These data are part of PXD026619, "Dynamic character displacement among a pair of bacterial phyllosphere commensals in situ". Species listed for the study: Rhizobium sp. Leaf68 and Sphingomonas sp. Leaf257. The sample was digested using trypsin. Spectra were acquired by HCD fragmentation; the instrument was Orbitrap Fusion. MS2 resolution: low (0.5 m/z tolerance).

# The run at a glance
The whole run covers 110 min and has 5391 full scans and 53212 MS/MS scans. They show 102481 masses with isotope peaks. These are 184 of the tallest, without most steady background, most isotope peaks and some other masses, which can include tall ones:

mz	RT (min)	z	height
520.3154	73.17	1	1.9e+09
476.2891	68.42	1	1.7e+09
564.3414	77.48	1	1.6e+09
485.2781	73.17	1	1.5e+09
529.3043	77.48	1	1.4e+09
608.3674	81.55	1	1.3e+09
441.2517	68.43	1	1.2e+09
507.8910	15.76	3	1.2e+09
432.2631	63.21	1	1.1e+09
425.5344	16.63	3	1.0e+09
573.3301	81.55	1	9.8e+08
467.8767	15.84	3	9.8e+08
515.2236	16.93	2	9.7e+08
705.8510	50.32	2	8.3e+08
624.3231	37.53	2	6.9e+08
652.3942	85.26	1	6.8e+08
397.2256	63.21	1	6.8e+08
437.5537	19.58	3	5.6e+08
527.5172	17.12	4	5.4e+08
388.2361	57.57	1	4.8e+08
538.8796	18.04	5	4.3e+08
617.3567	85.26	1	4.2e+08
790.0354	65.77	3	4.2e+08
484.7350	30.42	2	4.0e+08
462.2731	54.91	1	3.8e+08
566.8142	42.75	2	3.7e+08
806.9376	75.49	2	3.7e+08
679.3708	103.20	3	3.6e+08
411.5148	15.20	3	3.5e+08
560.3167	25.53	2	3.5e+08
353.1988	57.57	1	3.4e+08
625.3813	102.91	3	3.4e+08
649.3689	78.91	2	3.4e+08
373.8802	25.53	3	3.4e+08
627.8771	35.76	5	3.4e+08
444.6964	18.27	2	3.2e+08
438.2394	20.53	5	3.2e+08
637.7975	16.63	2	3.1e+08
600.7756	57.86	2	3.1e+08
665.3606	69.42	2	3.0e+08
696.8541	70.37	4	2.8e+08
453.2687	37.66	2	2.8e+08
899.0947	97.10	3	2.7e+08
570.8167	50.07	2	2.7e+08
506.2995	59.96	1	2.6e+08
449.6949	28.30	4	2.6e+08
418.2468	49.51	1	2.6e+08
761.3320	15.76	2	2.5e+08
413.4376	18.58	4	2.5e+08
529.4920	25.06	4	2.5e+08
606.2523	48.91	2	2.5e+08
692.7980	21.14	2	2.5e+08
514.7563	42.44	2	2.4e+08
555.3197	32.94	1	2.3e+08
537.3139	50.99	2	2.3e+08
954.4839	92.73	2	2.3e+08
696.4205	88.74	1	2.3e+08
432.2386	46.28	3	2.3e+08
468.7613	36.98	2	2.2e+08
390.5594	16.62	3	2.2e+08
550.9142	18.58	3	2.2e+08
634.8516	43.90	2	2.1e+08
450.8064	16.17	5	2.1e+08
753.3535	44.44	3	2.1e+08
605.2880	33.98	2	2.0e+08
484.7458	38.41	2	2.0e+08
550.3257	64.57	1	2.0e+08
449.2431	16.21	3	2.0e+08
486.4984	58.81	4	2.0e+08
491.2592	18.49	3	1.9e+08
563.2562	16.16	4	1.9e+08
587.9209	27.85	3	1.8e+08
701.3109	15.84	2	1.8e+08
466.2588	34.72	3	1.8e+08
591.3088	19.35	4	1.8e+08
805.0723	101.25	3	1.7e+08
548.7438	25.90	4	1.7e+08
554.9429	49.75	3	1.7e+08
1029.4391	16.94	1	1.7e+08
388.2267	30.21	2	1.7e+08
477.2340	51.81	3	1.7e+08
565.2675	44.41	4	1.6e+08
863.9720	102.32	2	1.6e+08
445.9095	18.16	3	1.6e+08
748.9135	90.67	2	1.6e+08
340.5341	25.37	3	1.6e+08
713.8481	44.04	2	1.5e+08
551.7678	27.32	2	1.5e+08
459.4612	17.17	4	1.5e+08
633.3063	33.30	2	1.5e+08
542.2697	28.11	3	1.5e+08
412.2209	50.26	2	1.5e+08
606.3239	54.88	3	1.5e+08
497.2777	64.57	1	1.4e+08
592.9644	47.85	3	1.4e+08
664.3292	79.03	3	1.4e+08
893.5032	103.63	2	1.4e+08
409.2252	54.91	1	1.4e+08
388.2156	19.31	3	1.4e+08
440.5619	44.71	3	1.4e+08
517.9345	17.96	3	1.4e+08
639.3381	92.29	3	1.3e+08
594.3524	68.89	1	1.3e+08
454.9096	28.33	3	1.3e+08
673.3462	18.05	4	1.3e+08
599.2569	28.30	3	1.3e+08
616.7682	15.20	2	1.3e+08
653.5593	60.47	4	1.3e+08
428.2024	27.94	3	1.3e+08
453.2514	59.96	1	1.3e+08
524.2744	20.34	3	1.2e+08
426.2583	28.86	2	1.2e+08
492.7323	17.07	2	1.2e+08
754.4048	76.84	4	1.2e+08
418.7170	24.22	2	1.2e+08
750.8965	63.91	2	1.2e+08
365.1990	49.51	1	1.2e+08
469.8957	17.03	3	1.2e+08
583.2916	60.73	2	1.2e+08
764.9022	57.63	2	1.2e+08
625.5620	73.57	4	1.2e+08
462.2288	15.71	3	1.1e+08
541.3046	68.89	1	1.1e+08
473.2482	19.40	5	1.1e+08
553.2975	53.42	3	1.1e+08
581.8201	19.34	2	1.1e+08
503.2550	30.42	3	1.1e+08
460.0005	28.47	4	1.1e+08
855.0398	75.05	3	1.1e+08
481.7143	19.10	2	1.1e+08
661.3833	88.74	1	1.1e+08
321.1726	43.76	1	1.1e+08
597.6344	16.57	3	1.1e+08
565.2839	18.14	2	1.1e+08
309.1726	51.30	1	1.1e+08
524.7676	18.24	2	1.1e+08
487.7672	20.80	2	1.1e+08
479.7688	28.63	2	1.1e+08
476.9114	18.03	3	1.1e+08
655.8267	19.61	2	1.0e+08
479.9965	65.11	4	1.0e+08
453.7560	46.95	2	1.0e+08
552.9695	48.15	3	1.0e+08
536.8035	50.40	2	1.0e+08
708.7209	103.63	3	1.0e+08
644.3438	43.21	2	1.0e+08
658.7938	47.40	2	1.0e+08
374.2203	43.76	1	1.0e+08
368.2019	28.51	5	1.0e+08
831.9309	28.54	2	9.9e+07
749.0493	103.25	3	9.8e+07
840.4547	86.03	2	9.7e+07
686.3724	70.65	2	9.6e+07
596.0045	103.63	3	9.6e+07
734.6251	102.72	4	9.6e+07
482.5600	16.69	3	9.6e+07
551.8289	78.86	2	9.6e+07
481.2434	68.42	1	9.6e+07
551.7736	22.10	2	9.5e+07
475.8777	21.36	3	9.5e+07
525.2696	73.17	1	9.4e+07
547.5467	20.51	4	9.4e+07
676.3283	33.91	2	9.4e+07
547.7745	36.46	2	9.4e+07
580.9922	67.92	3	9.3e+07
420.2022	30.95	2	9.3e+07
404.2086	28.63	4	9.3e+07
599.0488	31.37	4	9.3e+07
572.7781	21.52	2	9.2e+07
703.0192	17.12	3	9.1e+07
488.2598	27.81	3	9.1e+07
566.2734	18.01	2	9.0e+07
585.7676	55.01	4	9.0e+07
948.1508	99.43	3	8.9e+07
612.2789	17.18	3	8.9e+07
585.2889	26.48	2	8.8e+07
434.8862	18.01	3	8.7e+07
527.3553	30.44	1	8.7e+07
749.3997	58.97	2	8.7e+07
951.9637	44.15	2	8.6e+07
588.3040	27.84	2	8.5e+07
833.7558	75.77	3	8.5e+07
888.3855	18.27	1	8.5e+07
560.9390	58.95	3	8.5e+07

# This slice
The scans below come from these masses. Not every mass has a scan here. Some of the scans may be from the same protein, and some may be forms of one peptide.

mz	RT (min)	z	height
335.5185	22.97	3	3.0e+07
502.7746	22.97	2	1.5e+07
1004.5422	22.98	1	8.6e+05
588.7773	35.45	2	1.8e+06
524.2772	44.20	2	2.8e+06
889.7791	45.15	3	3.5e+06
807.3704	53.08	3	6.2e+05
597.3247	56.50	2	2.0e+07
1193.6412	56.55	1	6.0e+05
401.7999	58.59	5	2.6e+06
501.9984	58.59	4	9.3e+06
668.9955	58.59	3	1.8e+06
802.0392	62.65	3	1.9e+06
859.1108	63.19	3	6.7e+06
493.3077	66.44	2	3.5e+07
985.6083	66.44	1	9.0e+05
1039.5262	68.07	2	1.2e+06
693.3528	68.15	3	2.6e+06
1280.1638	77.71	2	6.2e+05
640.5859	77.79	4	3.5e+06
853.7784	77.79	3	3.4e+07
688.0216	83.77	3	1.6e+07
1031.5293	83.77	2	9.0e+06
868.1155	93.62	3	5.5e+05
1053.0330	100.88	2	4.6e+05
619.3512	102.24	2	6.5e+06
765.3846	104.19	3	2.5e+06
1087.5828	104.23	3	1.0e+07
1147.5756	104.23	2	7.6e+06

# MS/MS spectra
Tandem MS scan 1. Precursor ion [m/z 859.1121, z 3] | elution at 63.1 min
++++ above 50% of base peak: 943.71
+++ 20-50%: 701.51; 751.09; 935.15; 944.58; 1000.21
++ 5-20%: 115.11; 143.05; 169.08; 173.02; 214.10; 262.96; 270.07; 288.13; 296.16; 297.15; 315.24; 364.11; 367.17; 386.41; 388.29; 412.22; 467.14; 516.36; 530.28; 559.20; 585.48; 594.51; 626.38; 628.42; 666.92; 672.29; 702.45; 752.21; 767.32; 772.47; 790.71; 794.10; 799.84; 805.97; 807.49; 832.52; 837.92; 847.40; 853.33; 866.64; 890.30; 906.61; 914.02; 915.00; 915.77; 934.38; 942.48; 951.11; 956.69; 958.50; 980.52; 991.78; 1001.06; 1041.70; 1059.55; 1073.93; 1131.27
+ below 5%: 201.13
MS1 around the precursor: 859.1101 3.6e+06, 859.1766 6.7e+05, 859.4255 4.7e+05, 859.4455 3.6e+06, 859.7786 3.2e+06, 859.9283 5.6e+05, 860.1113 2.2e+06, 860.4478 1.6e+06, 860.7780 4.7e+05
First choice: AAATDM(ox)LGNTLVTIQTGEAGKQVNR
Match probability: 99%
Protein: Succinate--CoA ligase [ADP-forming] subunit beta (sucC, A0A7Y7URV4, Sphingomonas sanguinis)
Ion assignments: 388.29: y3 | 516.36: y4 | 772.47: y7 | 958.50: y9 | 1059.55: y10 | 530.28: y10++ | 594.51: y11++ | 751.09: y14++ | 807.49: y15++ | 915.00: y17++ | 943.71: y18++ | 1000.21: y19++ | 1073.93: y20++ | 1131.27: y21++ | 143.05: b2 | 214.10: b3 | 315.24: b4 | 837.92: b17++ | 626.38: y5-H2O | 412.22: b5-H2O | 559.20: b6-H2O | 672.29: b7-H2O | 115.11: a2 | 701.51: y13++ or y6 | 853.33: precursor-H2O+++

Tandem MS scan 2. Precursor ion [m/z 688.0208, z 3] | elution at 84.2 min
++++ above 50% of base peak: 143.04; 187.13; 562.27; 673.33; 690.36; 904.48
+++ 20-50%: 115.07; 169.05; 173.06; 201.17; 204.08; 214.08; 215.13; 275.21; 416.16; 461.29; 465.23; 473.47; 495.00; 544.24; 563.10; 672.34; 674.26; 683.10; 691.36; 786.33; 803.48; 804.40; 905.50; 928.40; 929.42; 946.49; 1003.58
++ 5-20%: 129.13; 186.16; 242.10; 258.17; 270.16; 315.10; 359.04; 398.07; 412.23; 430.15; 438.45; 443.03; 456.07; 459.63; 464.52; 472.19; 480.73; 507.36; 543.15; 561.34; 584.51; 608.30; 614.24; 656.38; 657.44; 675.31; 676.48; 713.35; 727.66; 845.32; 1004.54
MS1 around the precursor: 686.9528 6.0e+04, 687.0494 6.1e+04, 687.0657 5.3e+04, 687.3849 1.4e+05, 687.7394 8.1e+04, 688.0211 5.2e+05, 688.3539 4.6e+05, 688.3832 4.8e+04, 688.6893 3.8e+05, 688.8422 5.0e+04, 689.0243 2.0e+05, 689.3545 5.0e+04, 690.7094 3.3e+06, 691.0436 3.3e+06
Against scan 1, this peptide measures about 513.27 Da lighter. Shared peaks include that scan's b2, b3 and b4.
First choice: AAATDMLGNTLVTIQTGEAGK
Match probability: 99%
Protein: Succinate--CoA ligase [ADP-forming] subunit beta (sucC, A0A7Y7URV4, Sphingomonas sanguinis)
Ion assignments: 204.08: y2 | 275.21: y3 | 461.29: y5 | 562.27: y6 | 690.36: y7 | 803.48: y8 | 904.48: y9 | 1003.58: y10 | 143.04: b2 | 214.08: b3 | 315.10: b4 | 430.15: b5 | 561.34: b6 | 845.32: b9 | 946.49: b10 | 129.13: y1-H2O | 187.13: y2-NH3 | 258.17: y3-NH3 | 672.34: y7-H2O | 673.33: y7-NH3 | 412.23: b5-H2O | 713.35: b8-H2O | 928.40: b10-H2O | 115.07: a2 | 186.16: a3 or y2-H2O | 544.24: y6-H2O or b6-NH3 | 563.10: y6 iso1 | 691.36: y7 iso1 | 804.40: y8 iso1 | 905.50: y9 iso1 | 1004.54: y10 iso1

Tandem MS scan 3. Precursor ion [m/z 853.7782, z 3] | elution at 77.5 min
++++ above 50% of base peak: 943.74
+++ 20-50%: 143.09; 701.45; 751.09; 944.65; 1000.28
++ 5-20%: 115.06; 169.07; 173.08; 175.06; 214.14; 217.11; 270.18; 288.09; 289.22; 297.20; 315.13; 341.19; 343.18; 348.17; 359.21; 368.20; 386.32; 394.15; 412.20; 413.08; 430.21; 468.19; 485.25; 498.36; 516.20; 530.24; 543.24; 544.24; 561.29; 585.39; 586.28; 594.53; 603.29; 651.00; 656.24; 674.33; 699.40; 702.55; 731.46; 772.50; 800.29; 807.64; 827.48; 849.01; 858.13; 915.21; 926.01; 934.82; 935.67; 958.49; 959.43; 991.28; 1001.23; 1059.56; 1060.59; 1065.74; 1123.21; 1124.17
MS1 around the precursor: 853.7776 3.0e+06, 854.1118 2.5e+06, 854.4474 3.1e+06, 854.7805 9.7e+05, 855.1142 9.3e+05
Compared with scan 1, the neutral mass is about 16.00 Da lighter. The peaks in common include that scan's y4, y7, y9, y11++, y15++, y17++, y18++ and y19++. Shifted by that mass, divided by the ion's charge: scan 1's y20++ to 1065.74, y21++ to 1123.21.
First choice: AAATDMLGNTLVTIQTGEAGKQVNR
Match probability: 99%
Protein: Succinate--CoA ligase [ADP-forming] subunit beta (sucC, A0A7Y7URV4, Sphingomonas sanguinis)
Ion assignments: 175.06: y1 | 516.20: y4 | 701.45: y6 | 772.50: y7 | 958.49: y9 | 594.53: y11++ | 651.00: y12++ | 807.64: y15++ | 858.13: y16++ | 915.21: y17++ | 943.74: y18++ | 1000.28: y19++ | 1065.74: y20++ | 1123.21: y21++ | 143.09: b2 | 214.14: b3 | 315.13: b4 | 430.21: b5 | 561.29: b6 | 674.33: b7 | 731.46: b8 | 498.36: y4-H2O | 849.01: y16-H2O++ | 297.20: b4-H2O | 412.20: b5-H2O | 543.24: b6-H2O | 656.24: b7-H2O | 827.48: b9-H2O | 115.06: a2 | 751.09: y14++ or b15++ | 1059.56: y10 or b11 | 544.24: b6-H2O iso1 | 702.55: y6 iso1 | 959.43: y9 iso1

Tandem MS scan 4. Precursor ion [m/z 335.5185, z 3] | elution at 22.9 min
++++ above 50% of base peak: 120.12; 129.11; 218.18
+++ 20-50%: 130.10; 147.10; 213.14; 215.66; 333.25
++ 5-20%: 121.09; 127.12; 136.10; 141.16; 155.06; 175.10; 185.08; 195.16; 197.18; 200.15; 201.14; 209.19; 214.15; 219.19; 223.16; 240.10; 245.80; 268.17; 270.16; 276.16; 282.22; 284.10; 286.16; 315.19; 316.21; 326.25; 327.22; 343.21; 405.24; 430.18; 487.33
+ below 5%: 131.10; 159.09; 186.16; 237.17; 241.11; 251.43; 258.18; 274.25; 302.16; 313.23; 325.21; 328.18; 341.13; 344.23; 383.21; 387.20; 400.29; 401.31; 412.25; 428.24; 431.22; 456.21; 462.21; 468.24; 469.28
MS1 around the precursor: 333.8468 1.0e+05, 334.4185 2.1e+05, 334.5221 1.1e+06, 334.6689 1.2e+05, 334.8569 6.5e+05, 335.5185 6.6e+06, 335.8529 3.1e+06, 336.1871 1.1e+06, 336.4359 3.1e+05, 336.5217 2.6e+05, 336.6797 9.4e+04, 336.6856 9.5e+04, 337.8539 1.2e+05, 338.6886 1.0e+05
First choice: FKELGPDAK
Match probability: 99%
Protein: Succinate--CoA ligase [ADP-forming] subunit beta (sucC, A0A7Y7URV4, Sphingomonas sanguinis)
Ion assignments: 147.10: y1 | 218.18: y2 | 333.25: y3 | 215.66: y4++ | 487.33: y5 | 276.16: b2 | 405.24: b3 | 129.11: y1-H2O | 430.18: y4 or b8++ | 120.12: immonium F

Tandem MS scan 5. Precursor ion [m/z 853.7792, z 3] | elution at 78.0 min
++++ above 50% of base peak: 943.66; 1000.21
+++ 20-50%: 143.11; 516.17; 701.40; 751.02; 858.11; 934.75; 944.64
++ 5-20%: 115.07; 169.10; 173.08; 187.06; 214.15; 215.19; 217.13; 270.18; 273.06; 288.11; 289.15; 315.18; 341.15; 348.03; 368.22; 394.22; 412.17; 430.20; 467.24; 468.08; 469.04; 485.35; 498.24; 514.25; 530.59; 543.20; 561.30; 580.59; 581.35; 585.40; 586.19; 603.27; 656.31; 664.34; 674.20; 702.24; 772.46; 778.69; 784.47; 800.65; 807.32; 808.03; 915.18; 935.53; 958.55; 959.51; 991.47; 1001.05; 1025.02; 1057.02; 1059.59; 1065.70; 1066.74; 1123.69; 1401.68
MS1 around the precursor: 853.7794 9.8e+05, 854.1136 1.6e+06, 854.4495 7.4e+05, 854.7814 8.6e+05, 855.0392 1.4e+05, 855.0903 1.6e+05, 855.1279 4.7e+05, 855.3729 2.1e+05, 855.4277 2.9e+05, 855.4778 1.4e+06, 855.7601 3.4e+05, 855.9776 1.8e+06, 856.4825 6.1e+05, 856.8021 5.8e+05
The same precursor as scan 3. Shared peaks include that scan's y7, y9, y15++, y16++, y17++, y18++, y19++ and y20++.
First choice: AAATDMLGNTLVTIQTGEAGKQVNR
Match probability: 99%
Protein: Succinate--CoA ligase [ADP-forming] subunit beta (sucC, A0A7Y7URV4, Sphingomonas sanguinis)
Ion assignments: 289.15: y2 | 516.17: y4 | 701.40: y6 | 772.46: y7 | 958.55: y9 | 1401.68: y13 | 468.08: y13+++ | 807.32: y15++ | 858.11: y16++ | 915.18: y17++ | 943.66: y18++ | 1000.21: y19++ | 1065.70: y20++ | 143.11: b2 | 214.15: b3 | 315.18: b4 | 430.20: b5 | 561.30: b6 | 674.20: b7 | 498.24: y4-H2O | 934.75: y18-H2O++ | 412.17: b5-H2O | 543.20: b6-H2O | 656.31: b7-H2O | 115.07: a2 | 530.59: y10++ or b11++ | 751.02: b15++ or y14++ | 1059.59: y10 or b11 | 702.24: y6 iso1 | 959.51: y9 iso1

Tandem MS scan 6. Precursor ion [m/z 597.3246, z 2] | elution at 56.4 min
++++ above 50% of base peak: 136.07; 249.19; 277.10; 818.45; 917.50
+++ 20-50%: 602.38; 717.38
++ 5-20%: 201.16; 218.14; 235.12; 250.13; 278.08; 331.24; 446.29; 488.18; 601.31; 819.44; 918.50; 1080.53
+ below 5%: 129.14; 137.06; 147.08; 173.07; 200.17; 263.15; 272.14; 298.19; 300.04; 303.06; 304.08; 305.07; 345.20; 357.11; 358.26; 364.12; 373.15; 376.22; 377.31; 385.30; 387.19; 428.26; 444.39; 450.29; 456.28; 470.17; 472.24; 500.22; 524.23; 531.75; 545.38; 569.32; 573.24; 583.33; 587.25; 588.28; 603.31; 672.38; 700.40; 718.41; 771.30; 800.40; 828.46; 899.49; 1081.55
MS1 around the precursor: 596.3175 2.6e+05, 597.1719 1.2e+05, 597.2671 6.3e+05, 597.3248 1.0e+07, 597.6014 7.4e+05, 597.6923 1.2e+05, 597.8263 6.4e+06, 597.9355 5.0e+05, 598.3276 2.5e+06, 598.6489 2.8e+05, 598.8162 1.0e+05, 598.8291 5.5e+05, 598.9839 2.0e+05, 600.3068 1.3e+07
First choice: LYVTDGVDIAK
Match probability: 99%
Protein: Succinate--CoA ligase [ADP-forming] subunit beta (sucC, A0A7Y7URV4, Sphingomonas sanguinis)
Ion assignments: 147.08: y1 | 218.14: y2 | 331.24: y3 | 446.29: y4 | 602.38: y6 | 717.38: y7 | 818.45: y8 | 917.50: y9 | 1080.53: y10 | 277.10: b2 | 376.22: b3 | 129.14: y1-H2O | 201.16: y2-NH3 | 700.40: y7-NH3 | 800.40: y8-H2O | 899.49: y9-H2O | 450.29: y9-H2O++ | 249.19: a2 | 136.07: immonium Y | 603.31: y6 iso1 | 718.41: y7 iso1 | 819.44: y8 iso1 | 918.50: y9 iso1 | 1081.55: y10 iso1

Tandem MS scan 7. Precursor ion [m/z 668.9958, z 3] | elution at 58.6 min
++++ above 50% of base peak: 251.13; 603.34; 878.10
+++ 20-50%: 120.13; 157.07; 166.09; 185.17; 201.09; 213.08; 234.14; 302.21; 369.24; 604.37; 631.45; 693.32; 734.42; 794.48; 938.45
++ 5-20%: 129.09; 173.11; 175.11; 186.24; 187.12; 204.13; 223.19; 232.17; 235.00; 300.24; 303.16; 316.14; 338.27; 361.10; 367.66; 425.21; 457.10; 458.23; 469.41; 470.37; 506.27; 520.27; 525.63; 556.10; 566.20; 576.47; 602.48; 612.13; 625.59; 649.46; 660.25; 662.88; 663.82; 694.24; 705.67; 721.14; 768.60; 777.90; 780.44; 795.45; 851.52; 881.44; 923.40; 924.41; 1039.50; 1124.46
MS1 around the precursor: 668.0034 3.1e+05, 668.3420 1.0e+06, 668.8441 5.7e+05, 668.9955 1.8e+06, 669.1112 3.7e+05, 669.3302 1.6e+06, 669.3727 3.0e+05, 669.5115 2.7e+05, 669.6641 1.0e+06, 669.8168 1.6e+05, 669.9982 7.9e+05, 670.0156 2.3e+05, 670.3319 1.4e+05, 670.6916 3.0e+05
First choice: IHSIDIDTATGFMPHHGR
Match probability: 99%
Protein: Succinate--CoA ligase [ADP-forming] subunit beta (sucC, A0A7Y7URV4, Sphingomonas sanguinis)
Ion assignments: 175.11: y1 | 232.17: y2 | 369.24: y3 | 185.17: y3++ | 506.27: y4 | 603.34: y5 | 302.21: y5++ | 734.42: y6 | 367.66: y6++ | 881.44: y7 | 938.45: y8 | 1039.50: y9 | 520.27: y9++ | 556.10: y10++ | 777.90: y14++ | 878.10: y16++ | 251.13: b2 | 338.27: b3 | 794.48: b7 | 223.19: a2 | 120.13: immonium F | 604.37: y5 iso1 | 795.45: b7 iso1

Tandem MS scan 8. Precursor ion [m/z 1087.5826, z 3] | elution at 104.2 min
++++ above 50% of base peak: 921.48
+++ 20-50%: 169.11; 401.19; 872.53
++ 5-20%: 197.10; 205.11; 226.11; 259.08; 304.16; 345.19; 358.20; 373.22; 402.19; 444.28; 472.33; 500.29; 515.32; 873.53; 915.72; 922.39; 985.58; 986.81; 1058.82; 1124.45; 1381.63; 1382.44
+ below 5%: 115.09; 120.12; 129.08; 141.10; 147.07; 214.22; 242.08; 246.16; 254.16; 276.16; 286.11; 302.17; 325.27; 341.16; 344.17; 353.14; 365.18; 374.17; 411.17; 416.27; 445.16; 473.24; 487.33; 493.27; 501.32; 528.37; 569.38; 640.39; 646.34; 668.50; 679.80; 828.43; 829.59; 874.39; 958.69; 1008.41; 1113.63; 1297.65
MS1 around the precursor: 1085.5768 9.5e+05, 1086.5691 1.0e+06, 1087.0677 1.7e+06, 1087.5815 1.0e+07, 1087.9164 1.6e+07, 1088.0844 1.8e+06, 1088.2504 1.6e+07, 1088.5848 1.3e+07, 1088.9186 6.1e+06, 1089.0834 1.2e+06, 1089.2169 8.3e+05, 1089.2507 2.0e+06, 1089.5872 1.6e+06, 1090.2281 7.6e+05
First choice: FGVPVPAGFAAMTVEEAVEASSKLPGPLYVVK
Match probability: 99%
Protein: Succinate--CoA ligase [ADP-forming] subunit beta (sucC, A0A7Y7URV4, Sphingomonas sanguinis)
Ion assignments: 147.07: y1 | 246.16: y2 | 345.19: y3 | 872.53: y8 | 985.58: y9 | 493.27: y9++ | 1113.63: y10 | 958.69: y18++ | 1058.82: y20++ | 921.48: y27+++ | 205.11: b2 | 304.16: b3 | 401.19: b4 | 500.29: b5 | 668.50: b7 | 129.08: y1-H2O | 286.11: b3-H2O | 276.16: a3 | 373.22: a4 | 569.38: a6 | 640.39: a7 | 472.33: a5 or b10++ | 402.19: b4 iso1 | 501.32: b5 iso1 | 873.53: y8 iso1

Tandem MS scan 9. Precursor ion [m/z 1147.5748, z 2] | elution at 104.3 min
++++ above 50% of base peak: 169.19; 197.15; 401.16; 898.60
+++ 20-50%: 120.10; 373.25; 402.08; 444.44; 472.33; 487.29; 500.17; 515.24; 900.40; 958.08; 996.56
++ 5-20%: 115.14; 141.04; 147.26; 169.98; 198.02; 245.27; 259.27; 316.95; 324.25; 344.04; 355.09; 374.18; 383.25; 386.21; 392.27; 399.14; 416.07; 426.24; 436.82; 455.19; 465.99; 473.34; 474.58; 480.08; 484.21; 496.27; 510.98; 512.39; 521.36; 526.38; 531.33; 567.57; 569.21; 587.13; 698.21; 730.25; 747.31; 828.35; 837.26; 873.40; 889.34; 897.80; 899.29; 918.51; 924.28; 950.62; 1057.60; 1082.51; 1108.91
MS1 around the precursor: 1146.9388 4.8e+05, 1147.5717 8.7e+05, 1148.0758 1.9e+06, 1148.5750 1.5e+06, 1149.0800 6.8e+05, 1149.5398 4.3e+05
Compared with scan 8, this peptide measures about 966.59 Da lighter. Recurring here: scan 8's b4, b5 and y1.
First choice: FGVPVPAGFAAMTVEEAVEASSK
Match probability: 60%
Protein: Succinate--CoA ligase [ADP-forming] subunit beta (sucC, A0A7Y7URV4, Sphingomonas sanguinis), if the peptide is right
Ion assignments: 147.26: y1 | 392.27: y4 | 521.36: y5 | 401.16: b4 | 500.17: b5 | 383.25: b4-H2O | 373.25: a4 | 472.33: a5 | 569.21: a6 | 402.08: b4 iso1

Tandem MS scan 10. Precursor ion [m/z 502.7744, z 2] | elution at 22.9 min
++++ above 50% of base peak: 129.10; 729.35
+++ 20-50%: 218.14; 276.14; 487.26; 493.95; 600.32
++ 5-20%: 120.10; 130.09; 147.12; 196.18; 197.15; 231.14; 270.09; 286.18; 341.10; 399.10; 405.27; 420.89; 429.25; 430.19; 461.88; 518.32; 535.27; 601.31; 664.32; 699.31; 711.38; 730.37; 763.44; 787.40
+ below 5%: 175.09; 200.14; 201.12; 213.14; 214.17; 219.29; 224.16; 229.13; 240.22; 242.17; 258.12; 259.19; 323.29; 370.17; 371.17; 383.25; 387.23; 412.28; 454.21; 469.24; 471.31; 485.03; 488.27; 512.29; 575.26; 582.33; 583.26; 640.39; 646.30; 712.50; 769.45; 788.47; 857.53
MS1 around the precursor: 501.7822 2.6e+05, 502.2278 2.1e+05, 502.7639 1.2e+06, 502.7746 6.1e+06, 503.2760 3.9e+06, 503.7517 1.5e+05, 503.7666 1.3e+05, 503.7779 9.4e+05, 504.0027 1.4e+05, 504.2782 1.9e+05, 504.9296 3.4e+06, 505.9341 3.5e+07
The same neutral mass as scan 4, in a different charge state and at about the same time. Recurring here: that scan's b2, b3, y1, y2 and y5.
First choice: FKELGPDAK
Match probability: 99%
Protein: Succinate--CoA ligase [ADP-forming] subunit beta (sucC, A0A7Y7URV4, Sphingomonas sanguinis)
Ion assignments: 147.12: y1 | 218.14: y2 | 430.19: y4 | 487.26: y5 | 600.32: y6 | 729.35: y7 | 857.53: y8 | 429.25: y8++ | 276.14: b2 | 405.27: b3 | 518.32: b4 | 575.26: b5 | 787.40: b7 | 129.10: y1-H2O | 200.14: y2-H2O | 412.28: y4-H2O | 469.24: y5-H2O | 582.33: y6-H2O | 711.38: y7-H2O | 258.12: b2-H2O | 259.19: b2-NH3 | 387.23: b3-H2O | 769.45: b7-H2O | 493.95: precursor-H2O++ | 488.27: y5 iso1 | 601.31: y6 iso1 | 712.50: y7-H2O iso1 | 730.37: y7 iso1 | 788.47: b7 iso1

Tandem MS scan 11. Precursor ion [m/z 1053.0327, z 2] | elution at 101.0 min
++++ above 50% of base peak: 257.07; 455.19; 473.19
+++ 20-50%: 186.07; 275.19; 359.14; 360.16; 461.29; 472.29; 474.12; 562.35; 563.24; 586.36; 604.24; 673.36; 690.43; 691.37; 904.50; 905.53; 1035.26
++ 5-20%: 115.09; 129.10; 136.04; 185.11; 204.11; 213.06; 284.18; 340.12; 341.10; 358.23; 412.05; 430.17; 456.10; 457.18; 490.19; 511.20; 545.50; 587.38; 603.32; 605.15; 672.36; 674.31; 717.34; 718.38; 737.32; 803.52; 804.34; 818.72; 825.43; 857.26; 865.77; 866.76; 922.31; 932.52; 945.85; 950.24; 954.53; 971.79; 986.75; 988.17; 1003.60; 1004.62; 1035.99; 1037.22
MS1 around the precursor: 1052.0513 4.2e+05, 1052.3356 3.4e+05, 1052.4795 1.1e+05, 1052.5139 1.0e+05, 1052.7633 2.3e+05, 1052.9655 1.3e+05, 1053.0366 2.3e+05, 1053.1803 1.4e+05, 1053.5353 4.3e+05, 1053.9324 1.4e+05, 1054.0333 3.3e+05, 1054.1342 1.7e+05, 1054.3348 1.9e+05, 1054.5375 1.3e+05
Relative to scan 2, this peptide measures about 43.01 Da heavier. The peaks in common include that scan's y2, y3, y5, y6, y7, y8, y9 and y10. Moved by the same mass: that scan's b2 to 186.07, b3 to 257.07, b4 to 358.23, b5 to 473.19, b6 to 604.24.
First choice: (carb)-AAATDMLGNTLVTIQTGEAGK
Match probability: 90%
Protein: Succinate--CoA ligase [ADP-forming] subunit beta (sucC, A0A7Y7URV4, Sphingomonas sanguinis)
Ion assignments: 204.11: y2 | 275.19: y3 | 461.29: y5 | 562.35: y6 | 690.43: y7 | 803.52: y8 | 904.50: y9 | 1003.60: y10 | 115.09: b1 | 186.07: b2 | 257.07: b3 | 358.23: b4 | 473.19: b5 | 604.24: b6 | 717.34: b7 | 129.10: y1-H2O | 672.36: y7-H2O | 673.36: y7-NH3 | 340.12: b4-H2O | 455.19: b5-H2O | 456.10: b5-H2O iso1 | 474.12: b5 iso1 | 605.15: b6 iso1 | 674.31: y7-NH3 iso1 | 905.53: y9 iso1

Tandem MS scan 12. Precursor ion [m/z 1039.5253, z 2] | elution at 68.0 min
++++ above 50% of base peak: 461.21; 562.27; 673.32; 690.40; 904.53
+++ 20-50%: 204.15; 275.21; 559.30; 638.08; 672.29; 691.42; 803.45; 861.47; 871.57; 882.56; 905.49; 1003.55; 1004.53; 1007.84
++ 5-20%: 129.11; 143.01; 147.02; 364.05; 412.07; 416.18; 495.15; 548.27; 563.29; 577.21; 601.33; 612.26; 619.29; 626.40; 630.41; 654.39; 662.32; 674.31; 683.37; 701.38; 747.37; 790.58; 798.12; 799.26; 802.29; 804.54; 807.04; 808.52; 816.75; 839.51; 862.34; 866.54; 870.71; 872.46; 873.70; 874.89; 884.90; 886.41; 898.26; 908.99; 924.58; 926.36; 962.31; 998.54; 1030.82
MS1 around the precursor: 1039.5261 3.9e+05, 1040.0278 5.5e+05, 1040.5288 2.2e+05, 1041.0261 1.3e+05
Against scan 2, the neutral mass is about 16.00 Da heavier. The peaks in common include that scan's y2, y3, y5, y6, y7, y8, y9 and y10. Shifted by that mass: scan 2's b6 to 577.21, b9 to 861.47.
First choice: AAATDM(ox)LGNTLVTIQTGEAGK
Match probability: 99%
Protein: Succinate--CoA ligase [ADP-forming] subunit beta (sucC, A0A7Y7URV4, Sphingomonas sanguinis)
Ion assignments: 147.02: y1 | 204.15: y2 | 275.21: y3 | 461.21: y5 | 562.27: y6 | 690.40: y7 | 803.45: y8 | 904.53: y9 | 1003.55: y10 | 882.56: y17++ | 143.01: b2 | 577.21: b6 | 747.37: b8 | 861.47: b9 | 129.11: y1-H2O | 672.29: b7-H2O | 662.32: a7 | 559.30: b6-H2O or y11++ | 1030.82: precursor-H2O++ | 563.29: y6 iso1 | 691.42: y7 iso1 | 804.54: y8 iso1 | 862.34: b9 iso1 | 905.49: y9 iso1 | 1004.53: y10 iso1

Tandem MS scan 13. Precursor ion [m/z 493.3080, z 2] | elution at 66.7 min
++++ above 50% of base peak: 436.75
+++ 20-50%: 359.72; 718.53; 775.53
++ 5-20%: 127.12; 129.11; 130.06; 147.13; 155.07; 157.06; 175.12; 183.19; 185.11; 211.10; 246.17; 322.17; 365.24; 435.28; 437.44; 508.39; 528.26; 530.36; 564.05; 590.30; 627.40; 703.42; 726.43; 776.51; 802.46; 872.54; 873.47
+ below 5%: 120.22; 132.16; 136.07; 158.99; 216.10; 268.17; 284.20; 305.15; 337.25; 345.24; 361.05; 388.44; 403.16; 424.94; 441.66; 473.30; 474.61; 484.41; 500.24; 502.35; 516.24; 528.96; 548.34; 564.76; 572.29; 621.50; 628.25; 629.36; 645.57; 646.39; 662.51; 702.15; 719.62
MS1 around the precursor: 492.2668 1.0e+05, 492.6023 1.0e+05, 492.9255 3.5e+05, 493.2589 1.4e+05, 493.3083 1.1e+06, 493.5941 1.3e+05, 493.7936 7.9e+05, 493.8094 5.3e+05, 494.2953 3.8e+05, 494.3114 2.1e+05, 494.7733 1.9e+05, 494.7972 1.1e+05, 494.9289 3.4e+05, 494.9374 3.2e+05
Relative to scan 8, the neutral mass is about 2275.12 Da lighter. The peaks in common include scan 8's y1, y2, y3 and y8.
First choice: LPGPLYVVK
Match probability: 99%
Protein: Succinate--CoA ligase [ADP-forming] subunit beta (sucC, A0A7Y7URV4, Sphingomonas sanguinis)
Ion assignments: 147.13: y1 | 246.17: y2 | 345.24: y3 | 508.39: y4 | 621.50: y5 | 718.53: y6 | 359.72: y6++ | 775.53: y7 | 872.54: y8 | 436.75: y8++ | 211.10: b2 | 268.17: b3 | 365.24: b4 | 129.11: y1-H2O | 183.19: a2 | 337.25: a4 | 136.07: immonium Y | 719.62: y6 iso1 | 776.51: y7 iso1 | 873.47: y8 iso1

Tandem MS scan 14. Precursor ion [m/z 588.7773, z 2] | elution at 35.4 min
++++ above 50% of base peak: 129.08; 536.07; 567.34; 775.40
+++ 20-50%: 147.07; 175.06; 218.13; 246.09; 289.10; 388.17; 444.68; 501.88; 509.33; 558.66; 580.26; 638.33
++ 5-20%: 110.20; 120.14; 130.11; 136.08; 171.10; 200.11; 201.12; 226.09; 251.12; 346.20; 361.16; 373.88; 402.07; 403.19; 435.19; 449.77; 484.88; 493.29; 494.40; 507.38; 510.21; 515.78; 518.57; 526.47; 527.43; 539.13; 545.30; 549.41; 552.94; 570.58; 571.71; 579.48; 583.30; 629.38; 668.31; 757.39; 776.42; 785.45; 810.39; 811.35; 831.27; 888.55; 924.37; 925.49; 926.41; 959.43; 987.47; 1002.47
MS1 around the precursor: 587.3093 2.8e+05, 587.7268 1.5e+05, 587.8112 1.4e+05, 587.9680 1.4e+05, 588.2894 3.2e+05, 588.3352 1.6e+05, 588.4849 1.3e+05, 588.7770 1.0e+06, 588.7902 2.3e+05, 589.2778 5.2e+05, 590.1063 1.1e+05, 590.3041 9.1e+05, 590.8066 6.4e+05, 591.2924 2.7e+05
First choice: (carb)-MNIHEYQAK
Match probability: 90%
Protein: Succinate--CoA ligase [ADP-forming] subunit beta (sucC, A0A7Y7URV4, Sphingomonas sanguinis)
Ion assignments: 218.13: y2 | 346.20: y3 | 509.33: y4 | 638.33: y5 | 775.40: y6 | 388.17: y6++ | 888.55: y7 | 444.68: y7++ | 501.88: y8++ | 175.06: b1 | 289.10: b2 | 402.07: b3 | 539.13: b4 | 668.31: b5 | 831.27: b6 | 959.43: b7 | 515.78: b8++ | 129.08: y1-H2O | 200.11: y2-H2O | 757.39: y6-H2O | 147.07: a1 or y1 | 110.20: immonium H | 136.08: immonium Y | 510.21: y4 iso1 | 776.42: y6 iso1

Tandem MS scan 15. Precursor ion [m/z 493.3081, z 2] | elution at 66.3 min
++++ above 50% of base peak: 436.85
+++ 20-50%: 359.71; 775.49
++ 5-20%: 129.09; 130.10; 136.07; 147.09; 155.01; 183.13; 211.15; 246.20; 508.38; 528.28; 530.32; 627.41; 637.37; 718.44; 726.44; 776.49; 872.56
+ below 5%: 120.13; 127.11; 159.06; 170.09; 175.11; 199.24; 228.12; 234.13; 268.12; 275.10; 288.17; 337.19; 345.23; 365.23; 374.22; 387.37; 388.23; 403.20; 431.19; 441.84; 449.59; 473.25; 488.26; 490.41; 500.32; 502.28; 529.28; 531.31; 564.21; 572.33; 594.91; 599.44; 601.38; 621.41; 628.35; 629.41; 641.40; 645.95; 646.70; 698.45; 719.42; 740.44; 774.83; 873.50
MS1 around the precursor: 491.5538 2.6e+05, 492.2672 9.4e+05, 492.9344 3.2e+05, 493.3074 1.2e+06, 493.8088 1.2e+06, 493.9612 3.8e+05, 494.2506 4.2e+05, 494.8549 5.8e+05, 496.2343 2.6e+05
The same precursor as scan 13 and at about the same time. The peaks in common include that scan's y3, y4, y5, y6, y6++, y7, y8 and y8++.
First choice: LPGPLYVVK
Match probability: 99%
Protein: Succinate--CoA ligase [ADP-forming] subunit beta (sucC, A0A7Y7URV4, Sphingomonas sanguinis)
Ion assignments: 147.09: y1 | 246.20: y2 | 345.23: y3 | 508.38: y4 | 621.41: y5 | 718.44: y6 | 359.71: y6++ | 775.49: y7 | 388.23: y7++ | 872.56: y8 | 436.85: y8++ | 211.15: b2 | 268.12: b3 | 365.23: b4 | 641.40: b6 | 740.44: b7 | 129.09: y1-H2O | 183.13: a2 | 337.19: a4 | 136.07: immonium Y | 719.42: y6 iso1 | 776.49: y7 iso1 | 873.50: y8 iso1

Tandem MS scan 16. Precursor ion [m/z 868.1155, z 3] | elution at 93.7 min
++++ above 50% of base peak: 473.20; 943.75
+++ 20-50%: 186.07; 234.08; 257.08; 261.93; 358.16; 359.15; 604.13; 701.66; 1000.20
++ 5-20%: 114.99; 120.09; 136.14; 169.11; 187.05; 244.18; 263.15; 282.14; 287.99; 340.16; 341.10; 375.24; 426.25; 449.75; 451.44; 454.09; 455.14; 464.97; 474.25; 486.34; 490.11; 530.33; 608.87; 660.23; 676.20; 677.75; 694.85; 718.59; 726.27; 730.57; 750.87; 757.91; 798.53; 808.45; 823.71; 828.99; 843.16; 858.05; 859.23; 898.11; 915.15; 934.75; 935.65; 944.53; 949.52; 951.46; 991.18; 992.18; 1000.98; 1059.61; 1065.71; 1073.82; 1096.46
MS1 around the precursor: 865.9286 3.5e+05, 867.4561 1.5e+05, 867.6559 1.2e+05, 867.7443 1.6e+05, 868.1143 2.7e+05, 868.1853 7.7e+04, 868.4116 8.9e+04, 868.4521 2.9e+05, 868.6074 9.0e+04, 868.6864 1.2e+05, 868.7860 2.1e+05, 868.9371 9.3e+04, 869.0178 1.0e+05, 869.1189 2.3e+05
Relative to scan 5, the neutral mass is about 43.01 Da heavier. Recurring here: that scan's y16++, y17++, y18++, y19++ and y20++. Moved by the same mass: that scan's b2 to 186.07, b3 to 257.08, b4 to 358.16, b5 to 473.20, b6 to 604.13.
First choice: (carb)-AAATDMLGNTLVTIQTGEAGKQVNR
Match probability: 90%
Protein: Succinate--CoA ligase [ADP-forming] subunit beta (sucC, A0A7Y7URV4, Sphingomonas sanguinis)
Ion assignments: 451.44: y8++ | 1059.61: y10 | 530.33: y10++ | 701.66: y13++ | 750.87: y14++ | 858.05: y16++ | 915.15: y17++ | 943.75: y18++ | 1000.20: y19++ | 1065.71: y20++ | 114.99: b1 | 186.07: b2 | 257.08: b3 | 358.16: b4 | 473.20: b5 | 604.13: b6 | 951.46: b19++ | 340.16: b4-H2O | 455.14: b5-H2O | 474.25: b5 iso1

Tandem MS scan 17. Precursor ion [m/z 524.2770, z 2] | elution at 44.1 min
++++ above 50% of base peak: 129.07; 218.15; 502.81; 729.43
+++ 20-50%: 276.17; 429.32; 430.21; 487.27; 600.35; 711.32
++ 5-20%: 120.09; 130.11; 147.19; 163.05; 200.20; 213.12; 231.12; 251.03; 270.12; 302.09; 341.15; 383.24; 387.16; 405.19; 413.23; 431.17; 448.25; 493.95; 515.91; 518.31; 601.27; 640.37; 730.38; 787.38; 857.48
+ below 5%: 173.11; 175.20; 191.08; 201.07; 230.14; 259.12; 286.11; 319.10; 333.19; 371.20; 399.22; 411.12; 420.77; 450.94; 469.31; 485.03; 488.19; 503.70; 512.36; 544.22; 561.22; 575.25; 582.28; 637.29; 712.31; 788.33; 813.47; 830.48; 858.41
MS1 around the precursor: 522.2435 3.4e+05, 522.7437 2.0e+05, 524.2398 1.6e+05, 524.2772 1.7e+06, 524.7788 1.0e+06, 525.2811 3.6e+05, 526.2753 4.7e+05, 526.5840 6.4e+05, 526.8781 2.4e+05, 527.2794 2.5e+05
Compared with scan 10, this peptide measures about 43.01 Da heavier. Recurring here: scan 10's y1, y2, y5, y6, y7, y8 and y8++. Shifted by that mass: that scan's b2 to 319.10, b3 to 448.25, b4 to 561.22, b7 to 830.48.
First choice: (carb)-FKELGPDAK
Match probability: 85%
Protein: Succinate--CoA ligase [ADP-forming] subunit beta (sucC, A0A7Y7URV4, Sphingomonas sanguinis)
Ion assignments: 147.19: y1 | 218.15: y2 | 333.19: y3 | 487.27: y5 | 600.35: y6 | 729.43: y7 | 857.48: y8 | 429.32: y8++ | 191.08: b1 | 319.10: b2 | 448.25: b3 | 561.22: b4 | 830.48: b7 | 129.07: y1-H2O | 200.20: y2-H2O | 413.23: y4-NH3 | 469.31: y5-H2O | 582.28: y6-H2O | 711.32: y7-H2O | 302.09: b2-NH3 | 544.22: b4-NH3 | 813.47: b7-NH3 | 163.05: a1 | 430.21: y4 or b3-H2O | 120.09: immonium F | 488.19: y5 iso1 | 730.38: y7 iso1 | 858.41: y8 iso1

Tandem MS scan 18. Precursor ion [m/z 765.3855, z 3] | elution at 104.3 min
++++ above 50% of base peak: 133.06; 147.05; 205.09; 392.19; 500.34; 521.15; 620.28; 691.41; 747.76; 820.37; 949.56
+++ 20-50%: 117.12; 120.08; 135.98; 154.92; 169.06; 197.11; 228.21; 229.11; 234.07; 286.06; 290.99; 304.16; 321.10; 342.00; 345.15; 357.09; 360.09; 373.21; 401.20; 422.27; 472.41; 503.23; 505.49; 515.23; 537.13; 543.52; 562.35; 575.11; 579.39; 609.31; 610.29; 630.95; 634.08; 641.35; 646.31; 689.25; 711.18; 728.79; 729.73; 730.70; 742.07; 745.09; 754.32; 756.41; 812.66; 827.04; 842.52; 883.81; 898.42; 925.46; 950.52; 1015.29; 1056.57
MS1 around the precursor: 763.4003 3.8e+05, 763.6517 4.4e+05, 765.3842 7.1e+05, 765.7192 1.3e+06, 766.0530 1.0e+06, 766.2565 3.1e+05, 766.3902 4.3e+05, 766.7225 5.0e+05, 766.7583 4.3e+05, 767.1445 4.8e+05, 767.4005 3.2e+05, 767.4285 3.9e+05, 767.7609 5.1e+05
Compared with scan 8, the neutral mass is about 966.59 Da lighter. Shared peaks include that scan's b2, b3, b4, b5 and y1. Shifted by that mass, divided by the ion's charge: scan 8's y20++ to 575.11 (y11++ here).
First choice: FGVPVPAGFAAMTVEEAVEASSK
Match probability: 99%
Protein: Succinate--CoA ligase [ADP-forming] subunit beta (sucC, A0A7Y7URV4, Sphingomonas sanguinis)
Ion assignments: 147.05: y1 | 234.07: y2 | 321.10: y3 | 392.19: y4 | 521.15: y5 | 620.28: y6 | 691.41: y7 | 820.37: y8 | 949.56: y9 | 575.11: y11++ | 898.42: y18++ | 205.09: b2 | 304.16: b3 | 401.20: b4 | 500.34: b5 | 503.23: y5-H2O | 286.06: b3-H2O | 579.39: b6-H2O | 925.46: b10-H2O | 728.79: b15-H2O++ | 120.08: immonium F | 950.52: y9 iso1

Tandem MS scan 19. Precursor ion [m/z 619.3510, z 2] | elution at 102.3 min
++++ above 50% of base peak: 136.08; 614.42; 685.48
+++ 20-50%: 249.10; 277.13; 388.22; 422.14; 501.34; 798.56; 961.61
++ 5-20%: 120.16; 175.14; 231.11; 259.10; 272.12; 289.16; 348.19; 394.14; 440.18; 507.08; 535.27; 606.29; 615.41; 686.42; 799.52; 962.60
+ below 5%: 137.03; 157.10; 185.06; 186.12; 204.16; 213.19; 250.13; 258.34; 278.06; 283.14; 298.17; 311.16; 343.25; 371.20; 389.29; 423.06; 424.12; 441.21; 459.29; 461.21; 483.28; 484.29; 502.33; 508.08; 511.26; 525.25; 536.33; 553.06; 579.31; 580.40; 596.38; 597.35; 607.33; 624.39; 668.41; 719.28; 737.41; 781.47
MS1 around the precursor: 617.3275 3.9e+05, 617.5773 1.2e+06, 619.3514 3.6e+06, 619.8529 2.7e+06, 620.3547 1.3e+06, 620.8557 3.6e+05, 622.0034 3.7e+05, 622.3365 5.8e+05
First choice: EFYLALLVNR
Match probability: 99%
Protein: Succinate--CoA ligase [ADP-forming] subunit beta (sucC, A0A7Y7URV4, Sphingomonas sanguinis)
Ion assignments: 175.14: y1 | 289.16: y2 | 388.22: y3 | 501.34: y4 | 614.42: y5 | 685.48: y6 | 798.56: y7 | 961.61: y8 | 277.13: b2 | 440.18: b3 | 624.39: b5 | 737.41: b6 | 157.10: y1-H2O | 272.12: y2-NH3 | 371.20: y3-NH3 | 483.28: y4-H2O | 668.41: y6-NH3 | 259.10: b2-H2O | 422.14: b3-H2O | 535.27: b4-H2O | 606.29: b5-H2O | 249.10: a2 | 120.16: immonium F | 136.08: immonium Y | 389.29: y3 iso1 | 423.06: b3-H2O iso1 | 441.21: b3 iso1 | 502.33: y4 iso1 | 536.33: b4-H2O iso1 | 607.33: b5-H2O iso1 | 615.41: y5 iso1 | 686.42: y6 iso1 | 799.52: y7 iso1 | 962.60: y8 iso1

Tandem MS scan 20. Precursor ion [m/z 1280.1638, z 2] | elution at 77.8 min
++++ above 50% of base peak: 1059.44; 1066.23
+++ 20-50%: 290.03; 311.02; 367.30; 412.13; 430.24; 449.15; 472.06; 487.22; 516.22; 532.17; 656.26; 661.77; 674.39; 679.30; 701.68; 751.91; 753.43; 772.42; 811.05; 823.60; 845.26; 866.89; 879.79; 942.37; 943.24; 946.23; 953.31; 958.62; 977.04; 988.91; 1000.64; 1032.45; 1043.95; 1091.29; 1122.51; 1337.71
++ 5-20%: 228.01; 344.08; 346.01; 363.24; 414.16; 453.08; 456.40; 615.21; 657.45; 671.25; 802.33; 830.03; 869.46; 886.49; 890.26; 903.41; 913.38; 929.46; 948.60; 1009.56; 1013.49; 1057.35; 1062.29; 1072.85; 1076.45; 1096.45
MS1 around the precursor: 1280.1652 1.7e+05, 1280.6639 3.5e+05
The same neutral mass as scan 3, at another charge and at about the same time. Shared peaks include that scan's b5, b7, y4, y7, y9 and y18++.
First choice: AAATDMLGNTLVTIQTGEAGKQVNR
Match probability: 90%
Protein: Succinate--CoA ligase [ADP-forming] subunit beta (sucC, A0A7Y7URV4, Sphingomonas sanguinis)
Ion assignments: 516.22: y4 | 772.42: y7 | 958.62: y9 | 943.24: y18++ | 430.24: b5 | 674.39: b7 | 845.26: b9 | 946.23: b10 | 412.13: b5-H2O | 656.26: b7-H2O | 929.46: b10-NH3 | 701.68: y13++ or y6 | 1059.44: b11 or y10

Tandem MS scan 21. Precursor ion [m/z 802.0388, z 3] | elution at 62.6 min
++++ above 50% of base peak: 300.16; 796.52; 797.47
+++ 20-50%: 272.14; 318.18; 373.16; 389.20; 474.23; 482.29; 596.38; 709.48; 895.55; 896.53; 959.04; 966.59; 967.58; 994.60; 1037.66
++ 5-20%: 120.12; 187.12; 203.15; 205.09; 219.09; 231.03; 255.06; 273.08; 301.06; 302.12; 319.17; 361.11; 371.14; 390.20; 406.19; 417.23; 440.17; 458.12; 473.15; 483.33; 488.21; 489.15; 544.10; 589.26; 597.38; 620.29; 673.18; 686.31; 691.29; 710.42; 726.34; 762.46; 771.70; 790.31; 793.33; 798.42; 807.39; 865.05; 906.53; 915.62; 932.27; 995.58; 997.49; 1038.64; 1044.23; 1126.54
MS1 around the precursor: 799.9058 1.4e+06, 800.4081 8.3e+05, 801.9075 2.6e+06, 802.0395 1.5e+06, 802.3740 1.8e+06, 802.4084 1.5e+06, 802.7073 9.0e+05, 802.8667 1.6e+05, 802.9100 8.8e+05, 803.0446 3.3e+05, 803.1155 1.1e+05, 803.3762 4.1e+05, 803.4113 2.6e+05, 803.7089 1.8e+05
First choice: VSMVASTEGGMDIETVAHDTPEK
Match probability: 99%
Protein: Succinate--CoA ligase [ADP-forming] subunit beta (sucC, A0A7Y7URV4, Sphingomonas sanguinis)
Ion assignments: 373.16: y3 | 474.23: y4 | 589.26: y5 | 726.34: y6 | 997.49: y9 | 1126.54: y10 | 620.29: y11++ | 865.05: y16++ | 915.62: y17++ | 959.04: y18++ | 994.60: y19++ | 1044.23: y20++ | 187.12: b2 | 318.18: b3 | 417.23: b4 | 488.21: b5 | 906.53: y17-H2O++ | 300.16: b3-H2O

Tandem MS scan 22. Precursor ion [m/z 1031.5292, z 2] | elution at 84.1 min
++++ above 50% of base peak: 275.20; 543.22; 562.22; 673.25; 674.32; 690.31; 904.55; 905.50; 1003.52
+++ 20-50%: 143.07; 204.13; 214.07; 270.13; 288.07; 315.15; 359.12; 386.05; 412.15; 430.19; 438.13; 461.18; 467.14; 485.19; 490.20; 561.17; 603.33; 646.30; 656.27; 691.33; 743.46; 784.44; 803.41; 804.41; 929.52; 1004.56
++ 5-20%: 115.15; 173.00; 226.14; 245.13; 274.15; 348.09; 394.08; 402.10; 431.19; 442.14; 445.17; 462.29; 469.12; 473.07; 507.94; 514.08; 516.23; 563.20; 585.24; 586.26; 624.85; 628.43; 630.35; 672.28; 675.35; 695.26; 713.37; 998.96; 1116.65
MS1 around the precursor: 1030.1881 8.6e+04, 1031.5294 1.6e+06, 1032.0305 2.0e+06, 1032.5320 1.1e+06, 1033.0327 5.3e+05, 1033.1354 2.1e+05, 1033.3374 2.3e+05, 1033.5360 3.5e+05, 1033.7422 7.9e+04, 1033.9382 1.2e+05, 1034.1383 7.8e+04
Same neutral mass as scan 2, in a different charge state and at about the same time. The peaks in common include scan 2's y2, y3, y5, y6, y7, y8, y9 and y10.
First choice: AAATDMLGNTLVTIQTGEAGK
Match probability: 99%
Protein: Succinate--CoA ligase [ADP-forming] subunit beta (sucC, A0A7Y7URV4, Sphingomonas sanguinis)
Ion assignments: 204.13: y2 | 275.20: y3 | 461.18: y5 | 562.22: y6 | 690.31: y7 | 803.41: y8 | 904.55: y9 | 1003.52: y10 | 1116.65: y11 | 143.07: b2 | 214.07: b3 | 315.15: b4 | 430.19: b5 | 561.17: b6 | 674.32: b7 | 672.28: y7-H2O | 412.15: b5-H2O | 543.22: b6-H2O | 656.27: b7-H2O | 713.37: b8-H2O | 115.15: a2 | 402.10: a5 | 646.30: a7 | 431.19: b5 iso1 | 462.29: y5 iso1 | 563.20: y6 iso1 | 675.35: b7 iso1 | 691.33: y7 iso1 | 804.41: y8 iso1 | 905.50: y9 iso1 | 1004.56: y10 iso1

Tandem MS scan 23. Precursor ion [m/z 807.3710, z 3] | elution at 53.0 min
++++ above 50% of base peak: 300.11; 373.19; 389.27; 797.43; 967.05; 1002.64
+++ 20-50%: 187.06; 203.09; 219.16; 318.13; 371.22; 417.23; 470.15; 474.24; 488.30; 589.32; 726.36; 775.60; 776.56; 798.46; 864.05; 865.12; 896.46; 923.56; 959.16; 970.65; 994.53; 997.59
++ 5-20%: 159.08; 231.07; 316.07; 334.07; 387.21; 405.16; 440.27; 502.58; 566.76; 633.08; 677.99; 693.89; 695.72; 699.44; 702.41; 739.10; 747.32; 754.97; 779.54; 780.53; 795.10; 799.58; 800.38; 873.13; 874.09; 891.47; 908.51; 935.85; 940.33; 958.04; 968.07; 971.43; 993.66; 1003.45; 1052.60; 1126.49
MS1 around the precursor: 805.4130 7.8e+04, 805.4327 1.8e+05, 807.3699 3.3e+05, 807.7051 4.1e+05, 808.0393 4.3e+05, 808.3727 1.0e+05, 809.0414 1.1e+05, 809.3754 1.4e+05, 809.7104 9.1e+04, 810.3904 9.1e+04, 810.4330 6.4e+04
Against scan 21, the neutral mass is about 16.00 Da heavier. Shared peaks include that scan's b4, b5, y3, y4, y5, y6, y9 and y10. Moved by the same mass, divided by the ion's charge: that scan's y16++ to 873.13, y17++ to 923.56, y18++ to 967.05, y19++ to 1002.64.
First choice: VSMVASTEGGM(ox)DIETVAHDTPEK
Match probability: 99%
Protein: Succinate--CoA ligase [ADP-forming] subunit beta (sucC, A0A7Y7URV4, Sphingomonas sanguinis)
Ion assignments: 373.19: y3 | 474.24: y4 | 589.32: y5 | 726.36: y6 | 797.43: y7 | 896.46: y8 | 997.59: y9 | 1126.49: y10 | 677.99: y12++ | 873.13: y16++ | 923.56: y17++ | 967.05: y18++ | 1002.64: y19++ | 187.06: b2 | 318.13: b3 | 417.23: b4 | 488.30: b5 | 864.05: y16-H2O++ | 958.04: y18-H2O++ | 300.11: b3-H2O | 159.08: a2 | 389.27: a4 | 891.47: a10 | 798.46: y7 iso1

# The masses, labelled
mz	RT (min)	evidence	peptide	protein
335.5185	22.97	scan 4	FKELGPDAK	sucC
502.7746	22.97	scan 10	FKELGPDAK	sucC
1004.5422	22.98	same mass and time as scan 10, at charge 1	FKELGPDAK	sucC
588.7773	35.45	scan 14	(carb)-MNIHEYQAK	sucC
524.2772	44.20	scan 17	(carb)-FKELGPDAK	sucC
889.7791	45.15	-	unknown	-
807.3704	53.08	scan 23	VSMVASTEGGM(ox)DIETVAHDTPEK	sucC
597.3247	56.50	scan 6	LYVTDGVDIAK	sucC
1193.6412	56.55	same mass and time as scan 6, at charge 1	LYVTDGVDIAK	sucC
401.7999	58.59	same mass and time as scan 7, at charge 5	IHSIDIDTATGFMPHHGR	sucC
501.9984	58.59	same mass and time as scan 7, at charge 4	IHSIDIDTATGFMPHHGR	sucC
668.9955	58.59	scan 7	IHSIDIDTATGFMPHHGR	sucC
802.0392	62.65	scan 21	VSMVASTEGGMDIETVAHDTPEK	sucC
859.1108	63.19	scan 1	AAATDM(ox)LGNTLVTIQTGEAGKQVNR	sucC
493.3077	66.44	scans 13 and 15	LPGPLYVVK	sucC
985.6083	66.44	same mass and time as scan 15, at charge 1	LPGPLYVVK	sucC
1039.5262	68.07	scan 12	AAATDM(ox)LGNTLVTIQTGEAGK	sucC
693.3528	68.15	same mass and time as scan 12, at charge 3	AAATDM(ox)LGNTLVTIQTGEAGK	sucC
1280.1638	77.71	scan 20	AAATDMLGNTLVTIQTGEAGKQVNR	sucC
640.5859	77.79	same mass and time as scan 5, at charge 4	AAATDMLGNTLVTIQTGEAGKQVNR	sucC
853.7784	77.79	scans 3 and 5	AAATDMLGNTLVTIQTGEAGKQVNR	sucC
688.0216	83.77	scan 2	AAATDMLGNTLVTIQTGEAGK	sucC
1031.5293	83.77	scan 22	AAATDMLGNTLVTIQTGEAGK	sucC
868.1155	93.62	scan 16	(carb)-AAATDMLGNTLVTIQTGEAGKQVNR	sucC
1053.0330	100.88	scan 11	(carb)-AAATDMLGNTLVTIQTGEAGK	sucC
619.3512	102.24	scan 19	EFYLALLVNR	sucC
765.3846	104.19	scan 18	FGVPVPAGFAAMTVEEAVEASSK	sucC
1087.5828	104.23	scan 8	FGVPVPAGFAAMTVEEAVEASSKLPGPLYVVK	sucC
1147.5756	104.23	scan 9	FGVPVPAGFAAMTVEEAVEASSK (uncertain)	sucC, if the peptide is right

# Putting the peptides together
- Scans 1, 2, 3, 4, 5, 6, 7, 8, 10, 11, 12, 13, 14, 15, 16, 17, 18, 19, 20, 21, 22 and 23: 11 peptides of Succinate--CoA ligase [ADP-forming] subunit beta (sucC, A0A7Y7URV4, Sphingomonas sanguinis). These scans cover residues 1-9, 15-46, 59-67, 81-126 and 131-171 of its 399 residues. Scan 9 may belong here too.